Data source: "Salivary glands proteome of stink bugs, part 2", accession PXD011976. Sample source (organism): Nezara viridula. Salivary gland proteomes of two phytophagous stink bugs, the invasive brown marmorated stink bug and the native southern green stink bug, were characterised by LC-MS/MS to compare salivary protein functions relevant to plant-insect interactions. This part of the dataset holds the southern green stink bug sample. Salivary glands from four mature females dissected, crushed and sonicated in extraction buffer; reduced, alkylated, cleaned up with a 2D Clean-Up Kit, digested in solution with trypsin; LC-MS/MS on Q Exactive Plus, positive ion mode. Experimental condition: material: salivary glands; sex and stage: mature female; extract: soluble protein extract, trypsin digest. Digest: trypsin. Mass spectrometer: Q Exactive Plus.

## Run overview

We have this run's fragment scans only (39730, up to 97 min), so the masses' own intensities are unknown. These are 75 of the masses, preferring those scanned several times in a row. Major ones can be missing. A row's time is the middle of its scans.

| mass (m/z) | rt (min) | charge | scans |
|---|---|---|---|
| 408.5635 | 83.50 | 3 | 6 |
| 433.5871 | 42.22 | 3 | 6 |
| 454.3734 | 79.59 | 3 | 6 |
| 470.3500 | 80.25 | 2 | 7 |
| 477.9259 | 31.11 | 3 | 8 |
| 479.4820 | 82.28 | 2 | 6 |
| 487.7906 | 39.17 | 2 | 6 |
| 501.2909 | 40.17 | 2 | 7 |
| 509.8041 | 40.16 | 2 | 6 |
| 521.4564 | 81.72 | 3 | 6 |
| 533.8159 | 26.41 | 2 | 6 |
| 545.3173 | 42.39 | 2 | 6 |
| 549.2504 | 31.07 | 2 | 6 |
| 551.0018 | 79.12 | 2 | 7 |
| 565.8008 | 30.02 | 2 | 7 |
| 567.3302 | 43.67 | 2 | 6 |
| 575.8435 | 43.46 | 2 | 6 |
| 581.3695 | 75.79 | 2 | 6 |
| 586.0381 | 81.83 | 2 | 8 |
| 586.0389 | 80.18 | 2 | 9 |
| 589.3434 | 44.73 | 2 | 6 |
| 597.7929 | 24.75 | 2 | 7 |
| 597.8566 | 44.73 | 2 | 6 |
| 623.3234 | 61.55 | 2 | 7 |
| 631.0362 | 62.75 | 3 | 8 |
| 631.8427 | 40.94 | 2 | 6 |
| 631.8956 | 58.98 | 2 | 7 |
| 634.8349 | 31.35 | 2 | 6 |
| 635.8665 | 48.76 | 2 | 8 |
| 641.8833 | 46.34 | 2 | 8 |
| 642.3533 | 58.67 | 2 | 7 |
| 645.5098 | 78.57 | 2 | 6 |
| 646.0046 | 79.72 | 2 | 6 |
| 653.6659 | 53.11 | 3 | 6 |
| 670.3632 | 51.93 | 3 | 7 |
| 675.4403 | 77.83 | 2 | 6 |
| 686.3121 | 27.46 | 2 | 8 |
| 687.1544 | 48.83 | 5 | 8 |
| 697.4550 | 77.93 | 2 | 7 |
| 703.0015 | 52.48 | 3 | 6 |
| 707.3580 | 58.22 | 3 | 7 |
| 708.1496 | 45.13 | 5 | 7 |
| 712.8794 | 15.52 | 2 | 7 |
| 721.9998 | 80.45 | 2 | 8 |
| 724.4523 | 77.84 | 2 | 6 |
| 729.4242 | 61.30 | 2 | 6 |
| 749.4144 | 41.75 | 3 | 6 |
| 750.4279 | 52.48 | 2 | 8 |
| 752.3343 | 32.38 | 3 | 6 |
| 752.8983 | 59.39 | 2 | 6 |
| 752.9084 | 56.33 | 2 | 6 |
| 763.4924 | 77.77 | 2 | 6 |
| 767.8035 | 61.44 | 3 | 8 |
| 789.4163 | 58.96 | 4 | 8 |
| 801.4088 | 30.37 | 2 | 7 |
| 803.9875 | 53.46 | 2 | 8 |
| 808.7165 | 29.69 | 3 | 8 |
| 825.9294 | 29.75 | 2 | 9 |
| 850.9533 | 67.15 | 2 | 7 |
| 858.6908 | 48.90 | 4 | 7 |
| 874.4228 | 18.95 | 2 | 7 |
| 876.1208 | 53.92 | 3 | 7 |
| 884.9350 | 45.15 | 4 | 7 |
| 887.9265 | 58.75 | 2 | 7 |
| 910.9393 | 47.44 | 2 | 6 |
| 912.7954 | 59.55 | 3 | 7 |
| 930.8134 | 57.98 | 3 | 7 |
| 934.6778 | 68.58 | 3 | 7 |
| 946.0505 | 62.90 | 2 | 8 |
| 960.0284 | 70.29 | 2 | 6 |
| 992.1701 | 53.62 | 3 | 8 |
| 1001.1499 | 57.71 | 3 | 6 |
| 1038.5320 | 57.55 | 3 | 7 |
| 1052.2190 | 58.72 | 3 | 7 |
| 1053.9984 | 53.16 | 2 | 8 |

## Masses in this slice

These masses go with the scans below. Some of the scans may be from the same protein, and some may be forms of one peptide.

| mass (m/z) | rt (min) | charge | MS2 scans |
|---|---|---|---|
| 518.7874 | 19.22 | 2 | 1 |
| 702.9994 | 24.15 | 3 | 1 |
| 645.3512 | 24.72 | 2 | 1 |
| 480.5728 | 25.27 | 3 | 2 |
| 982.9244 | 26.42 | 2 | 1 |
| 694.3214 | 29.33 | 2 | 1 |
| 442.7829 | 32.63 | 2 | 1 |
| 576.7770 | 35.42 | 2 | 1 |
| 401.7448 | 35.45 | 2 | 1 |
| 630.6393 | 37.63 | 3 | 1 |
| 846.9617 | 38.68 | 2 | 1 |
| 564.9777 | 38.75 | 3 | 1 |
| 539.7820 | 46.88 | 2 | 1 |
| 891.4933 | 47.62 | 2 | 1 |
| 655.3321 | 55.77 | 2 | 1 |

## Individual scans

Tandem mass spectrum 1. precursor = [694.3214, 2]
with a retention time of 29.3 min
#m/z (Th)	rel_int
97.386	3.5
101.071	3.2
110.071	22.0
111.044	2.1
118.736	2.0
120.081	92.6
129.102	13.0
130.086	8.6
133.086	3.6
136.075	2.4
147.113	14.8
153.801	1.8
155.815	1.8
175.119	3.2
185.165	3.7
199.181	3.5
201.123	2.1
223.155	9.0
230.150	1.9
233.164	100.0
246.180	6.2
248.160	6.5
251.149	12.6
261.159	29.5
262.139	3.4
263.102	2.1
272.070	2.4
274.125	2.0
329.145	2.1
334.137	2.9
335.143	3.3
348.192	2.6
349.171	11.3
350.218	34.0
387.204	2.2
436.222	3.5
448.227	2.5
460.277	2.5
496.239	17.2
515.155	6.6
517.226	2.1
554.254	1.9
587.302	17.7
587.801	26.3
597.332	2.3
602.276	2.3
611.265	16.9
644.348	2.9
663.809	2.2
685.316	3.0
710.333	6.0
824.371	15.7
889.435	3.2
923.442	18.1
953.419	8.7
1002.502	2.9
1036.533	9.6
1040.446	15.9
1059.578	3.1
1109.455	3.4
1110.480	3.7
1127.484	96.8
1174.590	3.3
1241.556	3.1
Interpreted peaks: 147.113 is y1 | 262.139 is y2 | 349.171 is y3 | 496.239 is y4 | 611.265 is y5 | 710.333 is y6 | 824.371 is y7 | 953.419 is y8 | 1040.446 is y9 | 1127.484 is y10 | 261.159 is b2 | 348.192 is b3 | 129.102 is y1-H2O | 130.086 is y1-NH3 | 233.164 is a2 | 685.316 is precursor-H2O++ | 201.123 is internal LS | 263.102 is internal DF | 329.145 is internal NVD | 120.081 is Imm-F
Assignment: FLSSENVDFSDK
P(correct): 0.99
From: Dynactin subunit 2 (NEZAVI_LOCUS12871, A0A9P0MRF8)
Likely also present: VLHITDTGIGMTK/2 at m/z 693.38, with 248.160 is y2 | 350.218 is b3 | 436.222 is y4 | 923.442 is y9 | 1036.533 is y10

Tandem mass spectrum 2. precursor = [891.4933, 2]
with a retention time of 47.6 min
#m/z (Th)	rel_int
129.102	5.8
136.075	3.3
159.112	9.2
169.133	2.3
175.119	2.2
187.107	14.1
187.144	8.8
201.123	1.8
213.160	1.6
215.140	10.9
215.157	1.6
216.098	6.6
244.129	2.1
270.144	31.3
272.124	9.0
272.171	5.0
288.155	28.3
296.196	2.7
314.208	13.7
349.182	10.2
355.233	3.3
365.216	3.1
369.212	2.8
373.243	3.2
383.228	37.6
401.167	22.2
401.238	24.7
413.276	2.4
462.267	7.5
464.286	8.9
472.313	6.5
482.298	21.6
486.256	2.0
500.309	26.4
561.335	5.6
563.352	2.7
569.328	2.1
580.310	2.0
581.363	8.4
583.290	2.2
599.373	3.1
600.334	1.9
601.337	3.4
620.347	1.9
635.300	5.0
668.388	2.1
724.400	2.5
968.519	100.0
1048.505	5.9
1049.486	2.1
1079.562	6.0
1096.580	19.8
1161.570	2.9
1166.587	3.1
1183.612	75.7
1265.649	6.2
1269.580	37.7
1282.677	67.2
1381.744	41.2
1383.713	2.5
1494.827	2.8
Interpreted peaks: 175.119 is y1 | 349.182 is y3 | 462.267 is y4 | 561.335 is y5 | 724.400 is y6 | 968.519 is y8 | 1096.580 is y9 | 1183.612 is y10 | 1282.677 is y11 | 1381.744 is y12 | 1494.827 is y13 | 187.107 is b2 | 288.155 is b3 | 401.238 is b4 | 500.309 is b5 | 599.373 is b6 | 1079.562 is y9-NH3 | 1166.587 is y10-NH3 | 1265.649 is y11-NH3 | 270.144 is b3-H2O | 383.228 is b4-H2O | 482.298 is b5-H2O | 581.363 is b6-H2O | 668.388 is b7-H2O | 159.112 is a2 | 373.243 is a4 | 472.313 is a5 | 187.144 is internal TI-CO | 201.123 is internal VT | 213.160 is internal IV | 215.140 is internal TI | 216.098 is internal SQ | 296.196 is internal VTI-H2O | 314.208 is internal VTI | 413.276 is internal VTIV | 620.347 is internal PFYVI | 136.075 is Imm-Y
Assignment: SVTIVVSQPFYVISSR
P(correct): 0.99
From: Uncharacterized protein (NEZAVI_LOCUS2683, A0A9P0EB79)

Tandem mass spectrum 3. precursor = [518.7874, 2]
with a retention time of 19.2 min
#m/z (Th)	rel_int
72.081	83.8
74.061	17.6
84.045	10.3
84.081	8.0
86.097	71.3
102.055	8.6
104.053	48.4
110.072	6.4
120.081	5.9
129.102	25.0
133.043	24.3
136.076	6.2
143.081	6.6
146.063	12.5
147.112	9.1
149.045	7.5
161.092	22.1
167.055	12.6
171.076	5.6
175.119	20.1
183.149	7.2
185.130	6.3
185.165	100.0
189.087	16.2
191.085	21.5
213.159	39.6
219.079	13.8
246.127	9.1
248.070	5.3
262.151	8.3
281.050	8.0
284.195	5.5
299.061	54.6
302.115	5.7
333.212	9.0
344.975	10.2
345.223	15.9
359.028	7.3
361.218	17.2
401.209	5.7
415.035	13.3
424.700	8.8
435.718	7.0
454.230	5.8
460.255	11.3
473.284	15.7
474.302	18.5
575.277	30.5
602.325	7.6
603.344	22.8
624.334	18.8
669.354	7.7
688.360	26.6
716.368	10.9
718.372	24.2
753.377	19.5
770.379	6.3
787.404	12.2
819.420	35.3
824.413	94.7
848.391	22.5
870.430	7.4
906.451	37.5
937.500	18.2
Interpreted peaks: 147.112 is y1 | 333.212 is y3 | 624.334 is y5 | 753.377 is y6 | 824.413 is y7 | 937.500 is y8 | 213.159 is b2 | 284.195 is b3 | 129.102 is y1-H2O | 185.165 is a2 | 72.081 is Imm-V | 84.045 is Imm-E-H2O | 84.081 is Imm-K-NH3 | 86.097 is Imm-L/I | 102.055 is Imm-E | 136.076 is Imm-Y
Assignment: VLAEYQSVK
P(correct): 0.99
From: Cell growth-regulating nucleolar protein (NEZAVI_LOCUS8090, A0A9P0MHZ4)
Likely also present: MSTDEIVSR/2 at m/z 519.25, with 175.119 is y1 | 219.079 is b2 | 262.151 is y2 | 361.218 is y3 | 474.302 is y4 | 603.344 is y5 | 718.372 is y6 | 819.420 is y7 | 906.451 is y8

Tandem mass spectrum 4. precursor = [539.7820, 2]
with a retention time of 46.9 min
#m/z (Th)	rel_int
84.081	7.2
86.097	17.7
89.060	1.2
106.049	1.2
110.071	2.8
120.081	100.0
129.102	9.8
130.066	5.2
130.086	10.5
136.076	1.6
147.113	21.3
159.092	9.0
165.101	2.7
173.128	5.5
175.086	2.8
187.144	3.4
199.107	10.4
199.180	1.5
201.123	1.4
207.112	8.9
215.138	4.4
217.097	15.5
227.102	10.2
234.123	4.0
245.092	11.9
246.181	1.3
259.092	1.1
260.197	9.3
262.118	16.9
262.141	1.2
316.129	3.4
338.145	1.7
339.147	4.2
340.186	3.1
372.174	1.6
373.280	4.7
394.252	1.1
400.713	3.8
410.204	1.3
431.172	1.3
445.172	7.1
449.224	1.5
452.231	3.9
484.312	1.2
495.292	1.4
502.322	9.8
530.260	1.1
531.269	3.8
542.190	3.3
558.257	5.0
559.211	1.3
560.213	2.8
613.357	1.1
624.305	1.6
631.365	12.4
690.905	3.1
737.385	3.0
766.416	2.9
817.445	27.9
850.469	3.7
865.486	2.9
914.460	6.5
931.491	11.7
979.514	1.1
Interpreted peaks: 147.113 is y1 | 260.197 is y2 | 373.280 is y3 | 502.322 is y4 | 631.365 is y5 | 817.445 is y6 | 931.491 is y7 | 262.118 is b2 | 129.102 is y1-H2O | 130.086 is y1-NH3 | 484.312 is y4-H2O | 613.357 is y5-H2O | 400.713 is y6-NH3++ | 914.460 is y7-NH3 | 245.092 is b2-NH3 | 431.172 is b3-NH3 | 560.213 is b4-NH3 | 234.123 is a2 | 531.269 is precursor-NH3++ | 259.092 is internal EE | 316.129 is internal WE | 372.174 is internal EEI | 445.172 is internal WEE | 558.257 is internal WEEI | 559.211 is internal NWEE | 84.081 is Imm-K-NH3 | 86.097 is Imm-L/I | 120.081 is Imm-F | 159.092 is Imm-W
Assignment: FNWEEIIK
P(correct): 0.99
From: Cell growth-regulating nucleolar protein (NEZAVI_LOCUS8090, A0A9P0MHZ4)

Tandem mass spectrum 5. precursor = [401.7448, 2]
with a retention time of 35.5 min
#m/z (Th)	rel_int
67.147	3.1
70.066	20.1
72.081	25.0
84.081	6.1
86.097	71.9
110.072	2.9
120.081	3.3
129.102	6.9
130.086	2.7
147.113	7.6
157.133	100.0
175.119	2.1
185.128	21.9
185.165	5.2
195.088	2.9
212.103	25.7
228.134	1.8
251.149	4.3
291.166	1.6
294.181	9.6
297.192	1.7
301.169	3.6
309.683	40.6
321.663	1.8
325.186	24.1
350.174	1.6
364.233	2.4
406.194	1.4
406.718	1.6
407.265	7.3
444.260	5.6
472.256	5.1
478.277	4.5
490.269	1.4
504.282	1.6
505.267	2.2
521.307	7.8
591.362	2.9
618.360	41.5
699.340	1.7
Interpreted peaks: 147.113 is y1 | 294.181 is y2 | 407.265 is y3 | 521.307 is y4 | 618.360 is y5 | 309.683 is y5++ | 185.128 is b2 | 129.102 is y1-H2O | 130.086 is y1-NH3 | 504.282 is y4-NH3 | 301.169 is y5-NH3++ | 157.133 is a2 | 212.103 is internal PN | 228.134 is internal NI | 325.186 is internal LPN | 472.256 is internal PNIF | 70.066 is Imm-P | 84.081 is Imm-K-NH3 | 86.097 is Imm-L/I | 120.081 is Imm-F
Assignment: ALPNIFK
P(correct): 0.99
From: Uncharacterized protein (NEZAVI_LOCUS2683, A0A9P0EB79)

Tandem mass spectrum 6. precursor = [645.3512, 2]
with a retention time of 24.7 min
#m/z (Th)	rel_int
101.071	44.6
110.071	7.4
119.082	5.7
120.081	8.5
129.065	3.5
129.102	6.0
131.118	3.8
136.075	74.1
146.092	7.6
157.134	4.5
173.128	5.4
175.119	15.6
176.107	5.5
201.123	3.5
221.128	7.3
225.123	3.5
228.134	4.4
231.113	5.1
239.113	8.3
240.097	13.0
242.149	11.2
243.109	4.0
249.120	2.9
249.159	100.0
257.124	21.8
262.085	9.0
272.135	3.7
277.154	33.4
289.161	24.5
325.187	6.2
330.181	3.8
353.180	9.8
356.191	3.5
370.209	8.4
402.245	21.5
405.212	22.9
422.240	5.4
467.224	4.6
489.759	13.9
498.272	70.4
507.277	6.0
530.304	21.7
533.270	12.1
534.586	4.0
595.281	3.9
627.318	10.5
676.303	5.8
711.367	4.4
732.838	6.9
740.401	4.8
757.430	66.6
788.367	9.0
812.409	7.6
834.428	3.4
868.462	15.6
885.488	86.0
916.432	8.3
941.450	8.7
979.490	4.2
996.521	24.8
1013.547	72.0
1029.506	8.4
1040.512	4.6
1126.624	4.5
Interpreted peaks: 175.119 is y1 | 289.161 is y2 | 402.245 is y3 | 530.304 is y4 | 757.430 is y6 | 885.488 is y7 | 1013.547 is y8 | 507.277 is y8++ | 1126.624 is y9 | 277.154 is b2 | 405.212 is b3 | 533.270 is b4 | 272.135 is y2-NH3 | 627.318 is y5-NH3 | 740.401 is y6-NH3 | 868.462 is y7-NH3 | 996.521 is y8-NH3 | 249.159 is a2 | 228.134 is internal IN | 242.149 is internal LQ | 243.109 is internal NQ | 257.124 is internal QQ | 356.191 is internal QIN | 370.209 is internal LQQ | 101.071 is Imm-Q | 136.075 is Imm-Y
Assignment: YLQQINQLNR
P(correct): 0.99
From: Uncharacterized protein (NEZAVI_LOCUS2683, A0A9P0EB79)

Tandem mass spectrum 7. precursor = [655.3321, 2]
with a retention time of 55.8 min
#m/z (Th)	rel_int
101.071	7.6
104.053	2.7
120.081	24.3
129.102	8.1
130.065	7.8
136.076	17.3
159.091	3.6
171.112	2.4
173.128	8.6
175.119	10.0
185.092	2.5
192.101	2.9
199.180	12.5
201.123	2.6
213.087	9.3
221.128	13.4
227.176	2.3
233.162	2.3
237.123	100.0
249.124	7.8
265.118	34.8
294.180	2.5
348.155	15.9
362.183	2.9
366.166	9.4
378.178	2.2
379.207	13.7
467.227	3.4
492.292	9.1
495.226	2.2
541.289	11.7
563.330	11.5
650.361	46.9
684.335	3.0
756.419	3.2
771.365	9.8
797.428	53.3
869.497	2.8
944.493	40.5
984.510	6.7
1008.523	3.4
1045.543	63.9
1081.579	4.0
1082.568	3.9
Interpreted peaks: 175.119 is y1 | 379.207 is y3 | 492.292 is y4 | 563.330 is y5 | 650.361 is y6 | 797.428 is y7 | 944.493 is y8 | 1045.543 is y9 | 265.118 is b2 | 366.166 is b3 | 362.183 is y3-NH3 | 348.155 is b3-H2O | 495.226 is b4-H2O | 237.123 is a2 | 171.112 is internal LG | 221.128 is internal TF-CO | 249.124 is internal TF | 120.081 is Imm-F | 136.076 is Imm-Y
Assignment: TYTFFSALGFR
P(correct): 0.99
From: Uncharacterized protein (NEZAVI_LOCUS2683, A0A9P0EB79)

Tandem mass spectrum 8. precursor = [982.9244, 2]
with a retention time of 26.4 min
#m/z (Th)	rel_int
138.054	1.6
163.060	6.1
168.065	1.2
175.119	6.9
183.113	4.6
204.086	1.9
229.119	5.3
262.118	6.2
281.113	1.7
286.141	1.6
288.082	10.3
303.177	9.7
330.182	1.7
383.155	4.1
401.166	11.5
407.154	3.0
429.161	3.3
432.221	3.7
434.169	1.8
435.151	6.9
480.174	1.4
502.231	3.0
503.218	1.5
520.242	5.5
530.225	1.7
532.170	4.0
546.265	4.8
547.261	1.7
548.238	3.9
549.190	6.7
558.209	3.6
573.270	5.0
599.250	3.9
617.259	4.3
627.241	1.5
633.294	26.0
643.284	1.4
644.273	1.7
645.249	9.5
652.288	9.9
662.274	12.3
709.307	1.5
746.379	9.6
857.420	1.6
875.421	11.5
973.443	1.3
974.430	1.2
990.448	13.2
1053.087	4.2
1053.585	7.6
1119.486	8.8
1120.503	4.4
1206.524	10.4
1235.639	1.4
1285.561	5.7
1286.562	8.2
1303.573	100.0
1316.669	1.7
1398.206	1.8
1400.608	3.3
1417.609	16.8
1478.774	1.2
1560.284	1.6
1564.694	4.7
Interpreted peaks: 175.119 is y1 | 303.177 is y2 | 432.221 is y3 | 546.265 is y4 | 633.294 is y5 | 746.379 is y6 | 875.421 is y7 | 990.448 is y8 | 1119.486 is y9 | 1206.524 is y10 | 1303.573 is y11 | 652.288 is y11++ | 1417.609 is y12 | 709.307 is y12++ | 1564.694 is y13 | 229.119 is b2 | 286.141 is b3 | 401.166 is b4 | 548.238 is b5 | 662.274 is b6 | 857.420 is y7-H2O | 1285.561 is y11-H2O | 1286.562 is y11-NH3 | 643.284 is y11-H2O++ | 1400.608 is y12-NH3 | 383.155 is b4-H2O | 530.225 is b5-H2O | 644.273 is b6-H2O | 645.249 is b6-NH3 | 520.242 is a5 | 974.430 is precursor-NH3++ | 262.118 is internal FN | 288.082 is internal DGD | 429.161 is internal PSED | 434.169 is internal GDFN | 435.151 is internal DGDF
Assignment: IDGDFNPSEDEISNEQR
P(correct): 0.99
From: Uncharacterized protein (NEZAVI_LOCUS2683, A0A9P0EB79)

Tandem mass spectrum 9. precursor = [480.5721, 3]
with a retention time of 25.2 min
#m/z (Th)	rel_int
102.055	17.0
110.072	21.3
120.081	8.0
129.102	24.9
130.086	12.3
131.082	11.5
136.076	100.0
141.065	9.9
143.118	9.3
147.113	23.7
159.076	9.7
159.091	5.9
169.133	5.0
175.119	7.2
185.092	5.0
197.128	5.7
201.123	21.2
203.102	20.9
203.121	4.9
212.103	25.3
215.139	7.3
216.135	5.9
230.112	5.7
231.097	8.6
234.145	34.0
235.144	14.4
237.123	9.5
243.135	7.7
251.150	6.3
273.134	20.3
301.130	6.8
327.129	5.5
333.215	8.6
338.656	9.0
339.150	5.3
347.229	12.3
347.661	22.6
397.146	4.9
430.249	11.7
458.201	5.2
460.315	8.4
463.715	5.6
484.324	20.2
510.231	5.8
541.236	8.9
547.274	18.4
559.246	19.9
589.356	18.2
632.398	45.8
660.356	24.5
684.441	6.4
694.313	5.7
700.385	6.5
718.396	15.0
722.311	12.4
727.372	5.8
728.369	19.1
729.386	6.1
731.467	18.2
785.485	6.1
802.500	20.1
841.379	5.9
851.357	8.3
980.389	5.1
Interpreted peaks: 147.113 is y1 | 234.145 is y2 | 347.229 is y3 | 460.315 is y4 | 589.356 is y5 | 718.396 is y6 | 458.201 is b4 | 559.246 is b5 | 722.311 is b6 | 851.357 is b7 | 980.389 is b8 | 129.102 is y1-H2O | 130.086 is y1-NH3 | 216.135 is y2-H2O | 700.385 is y6-H2O | 547.274 is y9-H2O++ | 541.236 is b5-H2O | 694.313 is a6 | 102.055 is Imm-E | 136.076 is Imm-Y
Assignment: GDRETYEELISK
P(correct): 0.99
From: Cell growth-regulating nucleolar protein (NEZAVI_LOCUS8090, A0A9P0MHZ4)

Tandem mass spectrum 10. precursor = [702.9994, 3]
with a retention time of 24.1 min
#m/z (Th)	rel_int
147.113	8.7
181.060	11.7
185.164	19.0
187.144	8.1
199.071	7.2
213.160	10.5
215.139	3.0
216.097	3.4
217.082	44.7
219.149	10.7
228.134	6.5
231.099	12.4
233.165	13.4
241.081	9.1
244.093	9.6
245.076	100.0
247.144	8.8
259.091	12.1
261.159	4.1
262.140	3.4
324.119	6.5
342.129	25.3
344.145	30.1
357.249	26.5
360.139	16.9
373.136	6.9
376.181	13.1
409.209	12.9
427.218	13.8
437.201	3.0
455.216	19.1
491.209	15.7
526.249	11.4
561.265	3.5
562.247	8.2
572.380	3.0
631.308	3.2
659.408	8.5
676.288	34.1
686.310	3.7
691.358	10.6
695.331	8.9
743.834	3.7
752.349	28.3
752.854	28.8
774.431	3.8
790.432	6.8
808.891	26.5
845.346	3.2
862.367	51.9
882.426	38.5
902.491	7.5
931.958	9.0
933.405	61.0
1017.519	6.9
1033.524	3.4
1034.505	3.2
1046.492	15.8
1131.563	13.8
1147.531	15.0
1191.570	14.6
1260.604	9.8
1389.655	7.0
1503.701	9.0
Interpreted peaks: 147.113 is y1 | 357.249 is y3 | 572.380 is y5 | 659.408 is y6 | 774.431 is y7 | 902.491 is y8 | 1017.519 is y9 | 1131.563 is y10 | 1260.604 is y11 | 1389.655 is y12 | 695.331 is y12++ | 1503.701 is y13 | 752.349 is y13++ | 808.891 is y14++ | 882.426 is y15++ | 931.958 is y16++ | 245.076 is b2 | 344.145 is b3 | 491.209 is b4 | 743.834 is y13-NH3++ | 217.082 is a2 | 216.097 is internal NE-CO | 219.149 is internal VF-CO | 228.134 is internal IN | 231.099 is internal EE-CO | 233.165 is internal FI-CO | 241.081 is internal EE-H2O | 244.093 is internal NE | 247.144 is internal VF | 259.091 is internal EE | 261.159 is internal FI | 373.136 is internal NEE | 752.854 is y13++ isotope
Assignment: DEVFINEENDQDSSKPIK
P(correct): 0.99
From: Cell growth-regulating nucleolar protein (NEZAVI_LOCUS8090, A0A9P0MHZ4)

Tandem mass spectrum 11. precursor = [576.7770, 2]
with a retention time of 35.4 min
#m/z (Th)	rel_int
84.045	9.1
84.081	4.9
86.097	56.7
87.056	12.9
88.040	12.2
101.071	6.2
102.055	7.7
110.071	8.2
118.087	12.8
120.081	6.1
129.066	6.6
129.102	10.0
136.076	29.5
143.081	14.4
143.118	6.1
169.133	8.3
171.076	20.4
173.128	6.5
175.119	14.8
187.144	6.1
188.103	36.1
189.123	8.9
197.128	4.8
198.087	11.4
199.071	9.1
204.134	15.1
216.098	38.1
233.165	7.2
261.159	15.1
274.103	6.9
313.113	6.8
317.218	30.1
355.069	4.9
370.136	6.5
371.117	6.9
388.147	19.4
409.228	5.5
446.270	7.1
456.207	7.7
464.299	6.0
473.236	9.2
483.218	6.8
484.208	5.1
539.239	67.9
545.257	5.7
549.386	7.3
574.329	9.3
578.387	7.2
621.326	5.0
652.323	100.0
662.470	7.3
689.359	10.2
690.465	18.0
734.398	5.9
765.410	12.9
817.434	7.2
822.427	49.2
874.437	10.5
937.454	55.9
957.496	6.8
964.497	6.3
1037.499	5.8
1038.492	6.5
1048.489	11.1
Interpreted peaks: 175.119 is y1 | 539.239 is y4 | 652.323 is y5 | 765.410 is y6 | 822.427 is y7 | 937.454 is y8 | 216.098 is b2 | 388.147 is b4 | 198.087 is b2-H2O | 199.071 is b2-NH3 | 313.113 is b3-H2O | 370.136 is b4-H2O | 371.117 is b4-NH3 | 483.218 is b5-H2O | 484.208 is b5-NH3 | 87.056 is a1 | 188.103 is a2 | 274.103 is internal TDG | 86.097 is Imm-L/I | 88.040 is Imm-D | 120.081 is Imm-F
Assignment: NTDGILGC[Carbamidomethyl]FR
P(correct): 0.99
From: Uncharacterized protein (NEZAVI_LOCUS2683, A0A9P0EB79)

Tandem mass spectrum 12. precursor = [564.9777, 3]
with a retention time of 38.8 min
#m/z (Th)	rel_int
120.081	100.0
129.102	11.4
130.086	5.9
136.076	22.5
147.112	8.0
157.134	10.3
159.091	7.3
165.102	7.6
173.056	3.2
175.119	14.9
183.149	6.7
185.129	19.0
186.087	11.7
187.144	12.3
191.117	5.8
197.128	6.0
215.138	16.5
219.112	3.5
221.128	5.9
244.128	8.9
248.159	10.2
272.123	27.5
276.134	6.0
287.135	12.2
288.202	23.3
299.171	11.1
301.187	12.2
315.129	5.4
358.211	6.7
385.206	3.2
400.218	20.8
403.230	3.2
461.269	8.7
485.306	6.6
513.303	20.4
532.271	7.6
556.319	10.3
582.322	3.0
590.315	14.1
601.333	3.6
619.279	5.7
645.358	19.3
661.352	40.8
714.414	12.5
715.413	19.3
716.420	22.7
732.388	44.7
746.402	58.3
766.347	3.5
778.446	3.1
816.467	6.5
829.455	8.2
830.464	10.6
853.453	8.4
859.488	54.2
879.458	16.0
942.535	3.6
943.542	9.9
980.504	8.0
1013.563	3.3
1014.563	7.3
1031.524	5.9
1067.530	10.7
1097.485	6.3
Interpreted peaks: 147.112 is y1 | 248.159 is y2 | 461.269 is y4 | 590.315 is y5 | 661.352 is y6 | 732.388 is y7 | 879.458 is y8 | 980.504 is y9 | 1067.530 is y10 | 215.138 is b2 | 400.218 is b4 | 513.303 is b5 | 129.102 is y1-H2O | 130.086 is y1-NH3 | 197.128 is b2-H2O | 1014.563 is b10-H2O | 187.144 is a2 | 485.306 is a5 | 186.087 is internal GQ | 191.117 is internal FA-CO | 219.112 is internal FA | 272.123 is internal AAE | 287.135 is internal TGQ | 299.171 is internal GQI | 315.129 is internal AEN | 120.081 is Imm-F
Assignment: ITGQIISTFAAENVTK
P(correct): 0.99
From: Uncharacterized protein (NEZAVI_LOCUS2683, A0A9P0EB79)

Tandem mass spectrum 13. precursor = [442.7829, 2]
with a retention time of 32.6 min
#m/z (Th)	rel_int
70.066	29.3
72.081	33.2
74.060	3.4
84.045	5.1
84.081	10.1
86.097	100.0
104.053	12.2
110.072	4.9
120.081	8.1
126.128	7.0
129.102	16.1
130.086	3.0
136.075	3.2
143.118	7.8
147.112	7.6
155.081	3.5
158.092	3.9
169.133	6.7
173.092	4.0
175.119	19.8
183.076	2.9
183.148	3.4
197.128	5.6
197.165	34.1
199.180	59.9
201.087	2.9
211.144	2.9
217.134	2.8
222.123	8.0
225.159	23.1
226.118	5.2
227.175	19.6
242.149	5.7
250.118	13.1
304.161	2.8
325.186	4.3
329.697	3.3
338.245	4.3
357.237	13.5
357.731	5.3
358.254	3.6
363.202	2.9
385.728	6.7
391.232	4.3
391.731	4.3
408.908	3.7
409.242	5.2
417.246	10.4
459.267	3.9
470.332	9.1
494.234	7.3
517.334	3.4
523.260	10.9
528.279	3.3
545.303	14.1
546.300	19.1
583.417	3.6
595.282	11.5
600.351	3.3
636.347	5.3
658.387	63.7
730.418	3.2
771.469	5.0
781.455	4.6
Interpreted peaks: 175.119 is y1 | 304.161 is y2 | 417.246 is y3 | 545.303 is y4 | 658.387 is y5 | 329.697 is y5++ | 771.469 is y6 | 227.175 is b2 | 158.092 is y1-NH3 | 528.279 is y4-NH3 | 199.180 is a2 | 242.149 is internal LQ | 84.045 is Imm-E-H2O | 86.097 is Imm-L/I
Assignment: LILQLER
P(correct): 0.99
From: Dynactin subunit 2 (NEZAVI_LOCUS12871, A0A9P0MRF8)

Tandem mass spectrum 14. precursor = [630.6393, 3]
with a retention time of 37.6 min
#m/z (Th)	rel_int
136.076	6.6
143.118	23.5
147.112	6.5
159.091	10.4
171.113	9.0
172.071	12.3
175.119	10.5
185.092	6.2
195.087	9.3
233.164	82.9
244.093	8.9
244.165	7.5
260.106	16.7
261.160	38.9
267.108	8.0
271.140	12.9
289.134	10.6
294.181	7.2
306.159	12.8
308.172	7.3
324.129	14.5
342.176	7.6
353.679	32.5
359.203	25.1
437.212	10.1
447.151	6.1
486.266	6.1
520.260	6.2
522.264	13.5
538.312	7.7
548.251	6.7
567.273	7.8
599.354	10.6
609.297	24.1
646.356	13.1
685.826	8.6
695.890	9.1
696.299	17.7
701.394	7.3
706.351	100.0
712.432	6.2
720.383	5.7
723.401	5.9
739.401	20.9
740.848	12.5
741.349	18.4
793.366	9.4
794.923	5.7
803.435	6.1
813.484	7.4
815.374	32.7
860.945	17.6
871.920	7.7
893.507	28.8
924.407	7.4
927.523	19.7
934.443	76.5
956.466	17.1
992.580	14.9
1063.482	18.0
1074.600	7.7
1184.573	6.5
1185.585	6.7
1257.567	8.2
Interpreted peaks: 175.119 is y1 | 359.203 is y3 | 522.264 is y4 | 609.297 is y5 | 706.351 is y6 | 353.679 is y6++ | 934.443 is y8 | 1063.482 is y9 | 1257.567 is y11 | 685.826 is y12++ | 815.374 is y14++ | 871.920 is y15++ | 261.160 is b2 | 520.260 is b4 | 956.466 is b8 | 342.176 is y3-NH3 | 740.848 is y13-H2O++ | 741.349 is y13-NH3++ | 233.164 is a2 | 143.118 is internal IG-CO | 171.113 is internal IG | 185.092 is internal PS | 195.087 is internal GH | 260.106 is internal MQ | 267.108 is internal HE | 308.172 is internal IGH | 324.129 is internal GHE | 437.212 is internal IGHE | 136.076 is Imm-Y
Assignment: FLMQIGHEPMPSYPSR
P(correct): 0.99
From: Uncharacterized protein (NEZAVI_LOCUS2683, A0A9P0EB79)

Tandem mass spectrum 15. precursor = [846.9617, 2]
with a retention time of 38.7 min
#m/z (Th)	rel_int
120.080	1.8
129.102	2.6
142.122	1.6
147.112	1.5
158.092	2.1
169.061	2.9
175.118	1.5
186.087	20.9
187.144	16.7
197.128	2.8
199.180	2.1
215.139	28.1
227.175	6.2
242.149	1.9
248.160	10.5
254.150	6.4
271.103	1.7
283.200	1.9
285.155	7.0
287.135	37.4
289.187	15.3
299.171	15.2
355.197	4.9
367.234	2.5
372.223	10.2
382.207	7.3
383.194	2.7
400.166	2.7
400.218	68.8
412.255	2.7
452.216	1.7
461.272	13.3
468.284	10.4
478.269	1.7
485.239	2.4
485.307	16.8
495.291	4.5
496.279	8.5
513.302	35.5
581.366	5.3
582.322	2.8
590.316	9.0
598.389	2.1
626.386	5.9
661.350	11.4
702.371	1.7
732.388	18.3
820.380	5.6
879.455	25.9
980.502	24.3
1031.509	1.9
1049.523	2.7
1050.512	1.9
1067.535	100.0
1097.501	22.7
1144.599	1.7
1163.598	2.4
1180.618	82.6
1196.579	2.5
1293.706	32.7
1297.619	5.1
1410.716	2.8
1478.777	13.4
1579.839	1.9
The same neutral mass as scan 12, in a different charge state and at about the same time. Recurring here: that scan's y2, y4, y5, y6, y7, y8, y9 and y10.
Interpreted peaks: 147.112 is y1 | 248.160 is y2 | 461.272 is y4 | 590.316 is y5 | 661.350 is y6 | 732.388 is y7 | 879.455 is y8 | 980.502 is y9 | 1067.535 is y10 | 1180.618 is y11 | 1293.706 is y12 | 1478.777 is y14 | 1579.839 is y15 | 215.139 is b2 | 400.218 is b4 | 513.302 is b5 | 626.386 is b6 | 129.102 is y1-H2O | 1049.523 is y10-H2O | 1050.512 is y10-NH3 | 1163.598 is y11-NH3 | 197.128 is b2-H2O | 254.150 is b3-H2O | 382.207 is b4-H2O | 383.194 is b4-NH3 | 495.291 is b5-H2O | 496.279 is b5-NH3 | 187.144 is a2 | 372.223 is a4 | 485.307 is a5 | 598.389 is a6 | 158.092 is internal GQ-CO | 186.087 is internal GQ | 199.180 is internal II-CO | 227.175 is internal II | 242.149 is internal QI | 287.135 is internal TGQ | 299.171 is internal GQI | 412.255 is internal GQII | 120.080 is Imm-F
Assignment: ITGQIISTFAAENVTK
P(correct): 0.99
From: Uncharacterized protein (NEZAVI_LOCUS2683, A0A9P0EB79)

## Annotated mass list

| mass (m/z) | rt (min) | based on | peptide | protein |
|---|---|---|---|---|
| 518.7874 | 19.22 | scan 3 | VLAEYQSVK | Cell growth-regulating nucleolar protein (A0A9P0MHZ4) |
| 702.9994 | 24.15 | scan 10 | DEVFINEENDQDSSKPIK | Cell growth-regulating nucleolar protein (A0A9P0MHZ4) |
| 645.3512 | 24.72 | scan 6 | YLQQINQLNR | Uncharacterized protein (A0A9P0EB79) |
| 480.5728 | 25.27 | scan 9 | GDRETYEELISK | Cell growth-regulating nucleolar protein (A0A9P0MHZ4) |
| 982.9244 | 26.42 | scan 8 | IDGDFNPSEDEISNEQR | Uncharacterized protein (A0A9P0EB79) |
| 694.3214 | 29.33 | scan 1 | FLSSENVDFSDK | Dynactin subunit 2 (A0A9P0MRF8) |
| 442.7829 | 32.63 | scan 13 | LILQLER | Dynactin subunit 2 (A0A9P0MRF8) |
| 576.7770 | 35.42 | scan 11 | NTDGILGC[Carbamidomethyl]FR | Uncharacterized protein (A0A9P0EB79) |
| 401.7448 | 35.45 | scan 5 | ALPNIFK | Uncharacterized protein (A0A9P0EB79) |
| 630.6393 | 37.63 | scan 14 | FLMQIGHEPMPSYPSR | Uncharacterized protein (A0A9P0EB79) |
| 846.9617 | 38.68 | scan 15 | ITGQIISTFAAENVTK | Uncharacterized protein (A0A9P0EB79) |
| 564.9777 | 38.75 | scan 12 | ITGQIISTFAAENVTK | Uncharacterized protein (A0A9P0EB79) |
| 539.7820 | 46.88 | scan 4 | FNWEEIIK | Cell growth-regulating nucleolar protein (A0A9P0MHZ4) |
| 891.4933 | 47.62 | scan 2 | SVTIVVSQPFYVISSR | Uncharacterized protein (A0A9P0EB79) |
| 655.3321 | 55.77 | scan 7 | TYTFFSALGFR | Uncharacterized protein (A0A9P0EB79) |

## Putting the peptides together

- Scans 1 and 13: 2 peptides of Dynactin subunit 2 (NEZAVI_LOCUS12871, A0A9P0MRF8). These scans cover residues 67-78 and 178-184 of its 405 residues.
- Scans 2, 5, 6, 7, 8, 11, 12, 14 and 15: 8 peptides of Uncharacterized protein (NEZAVI_LOCUS2683, A0A9P0EB79). These scans cover residues 12-22, 37-52, 61-67, 74-83, 89-104, 108-124, 140-155 and 274-283 of its 310 residues.
- Scans 3, 4, 9 and 10: 4 peptides of Cell growth-regulating nucleolar protein (NEZAVI_LOCUS8090, A0A9P0MHZ4). These scans cover residues 311-328, 379-386 and 406-426 of its 450 residues.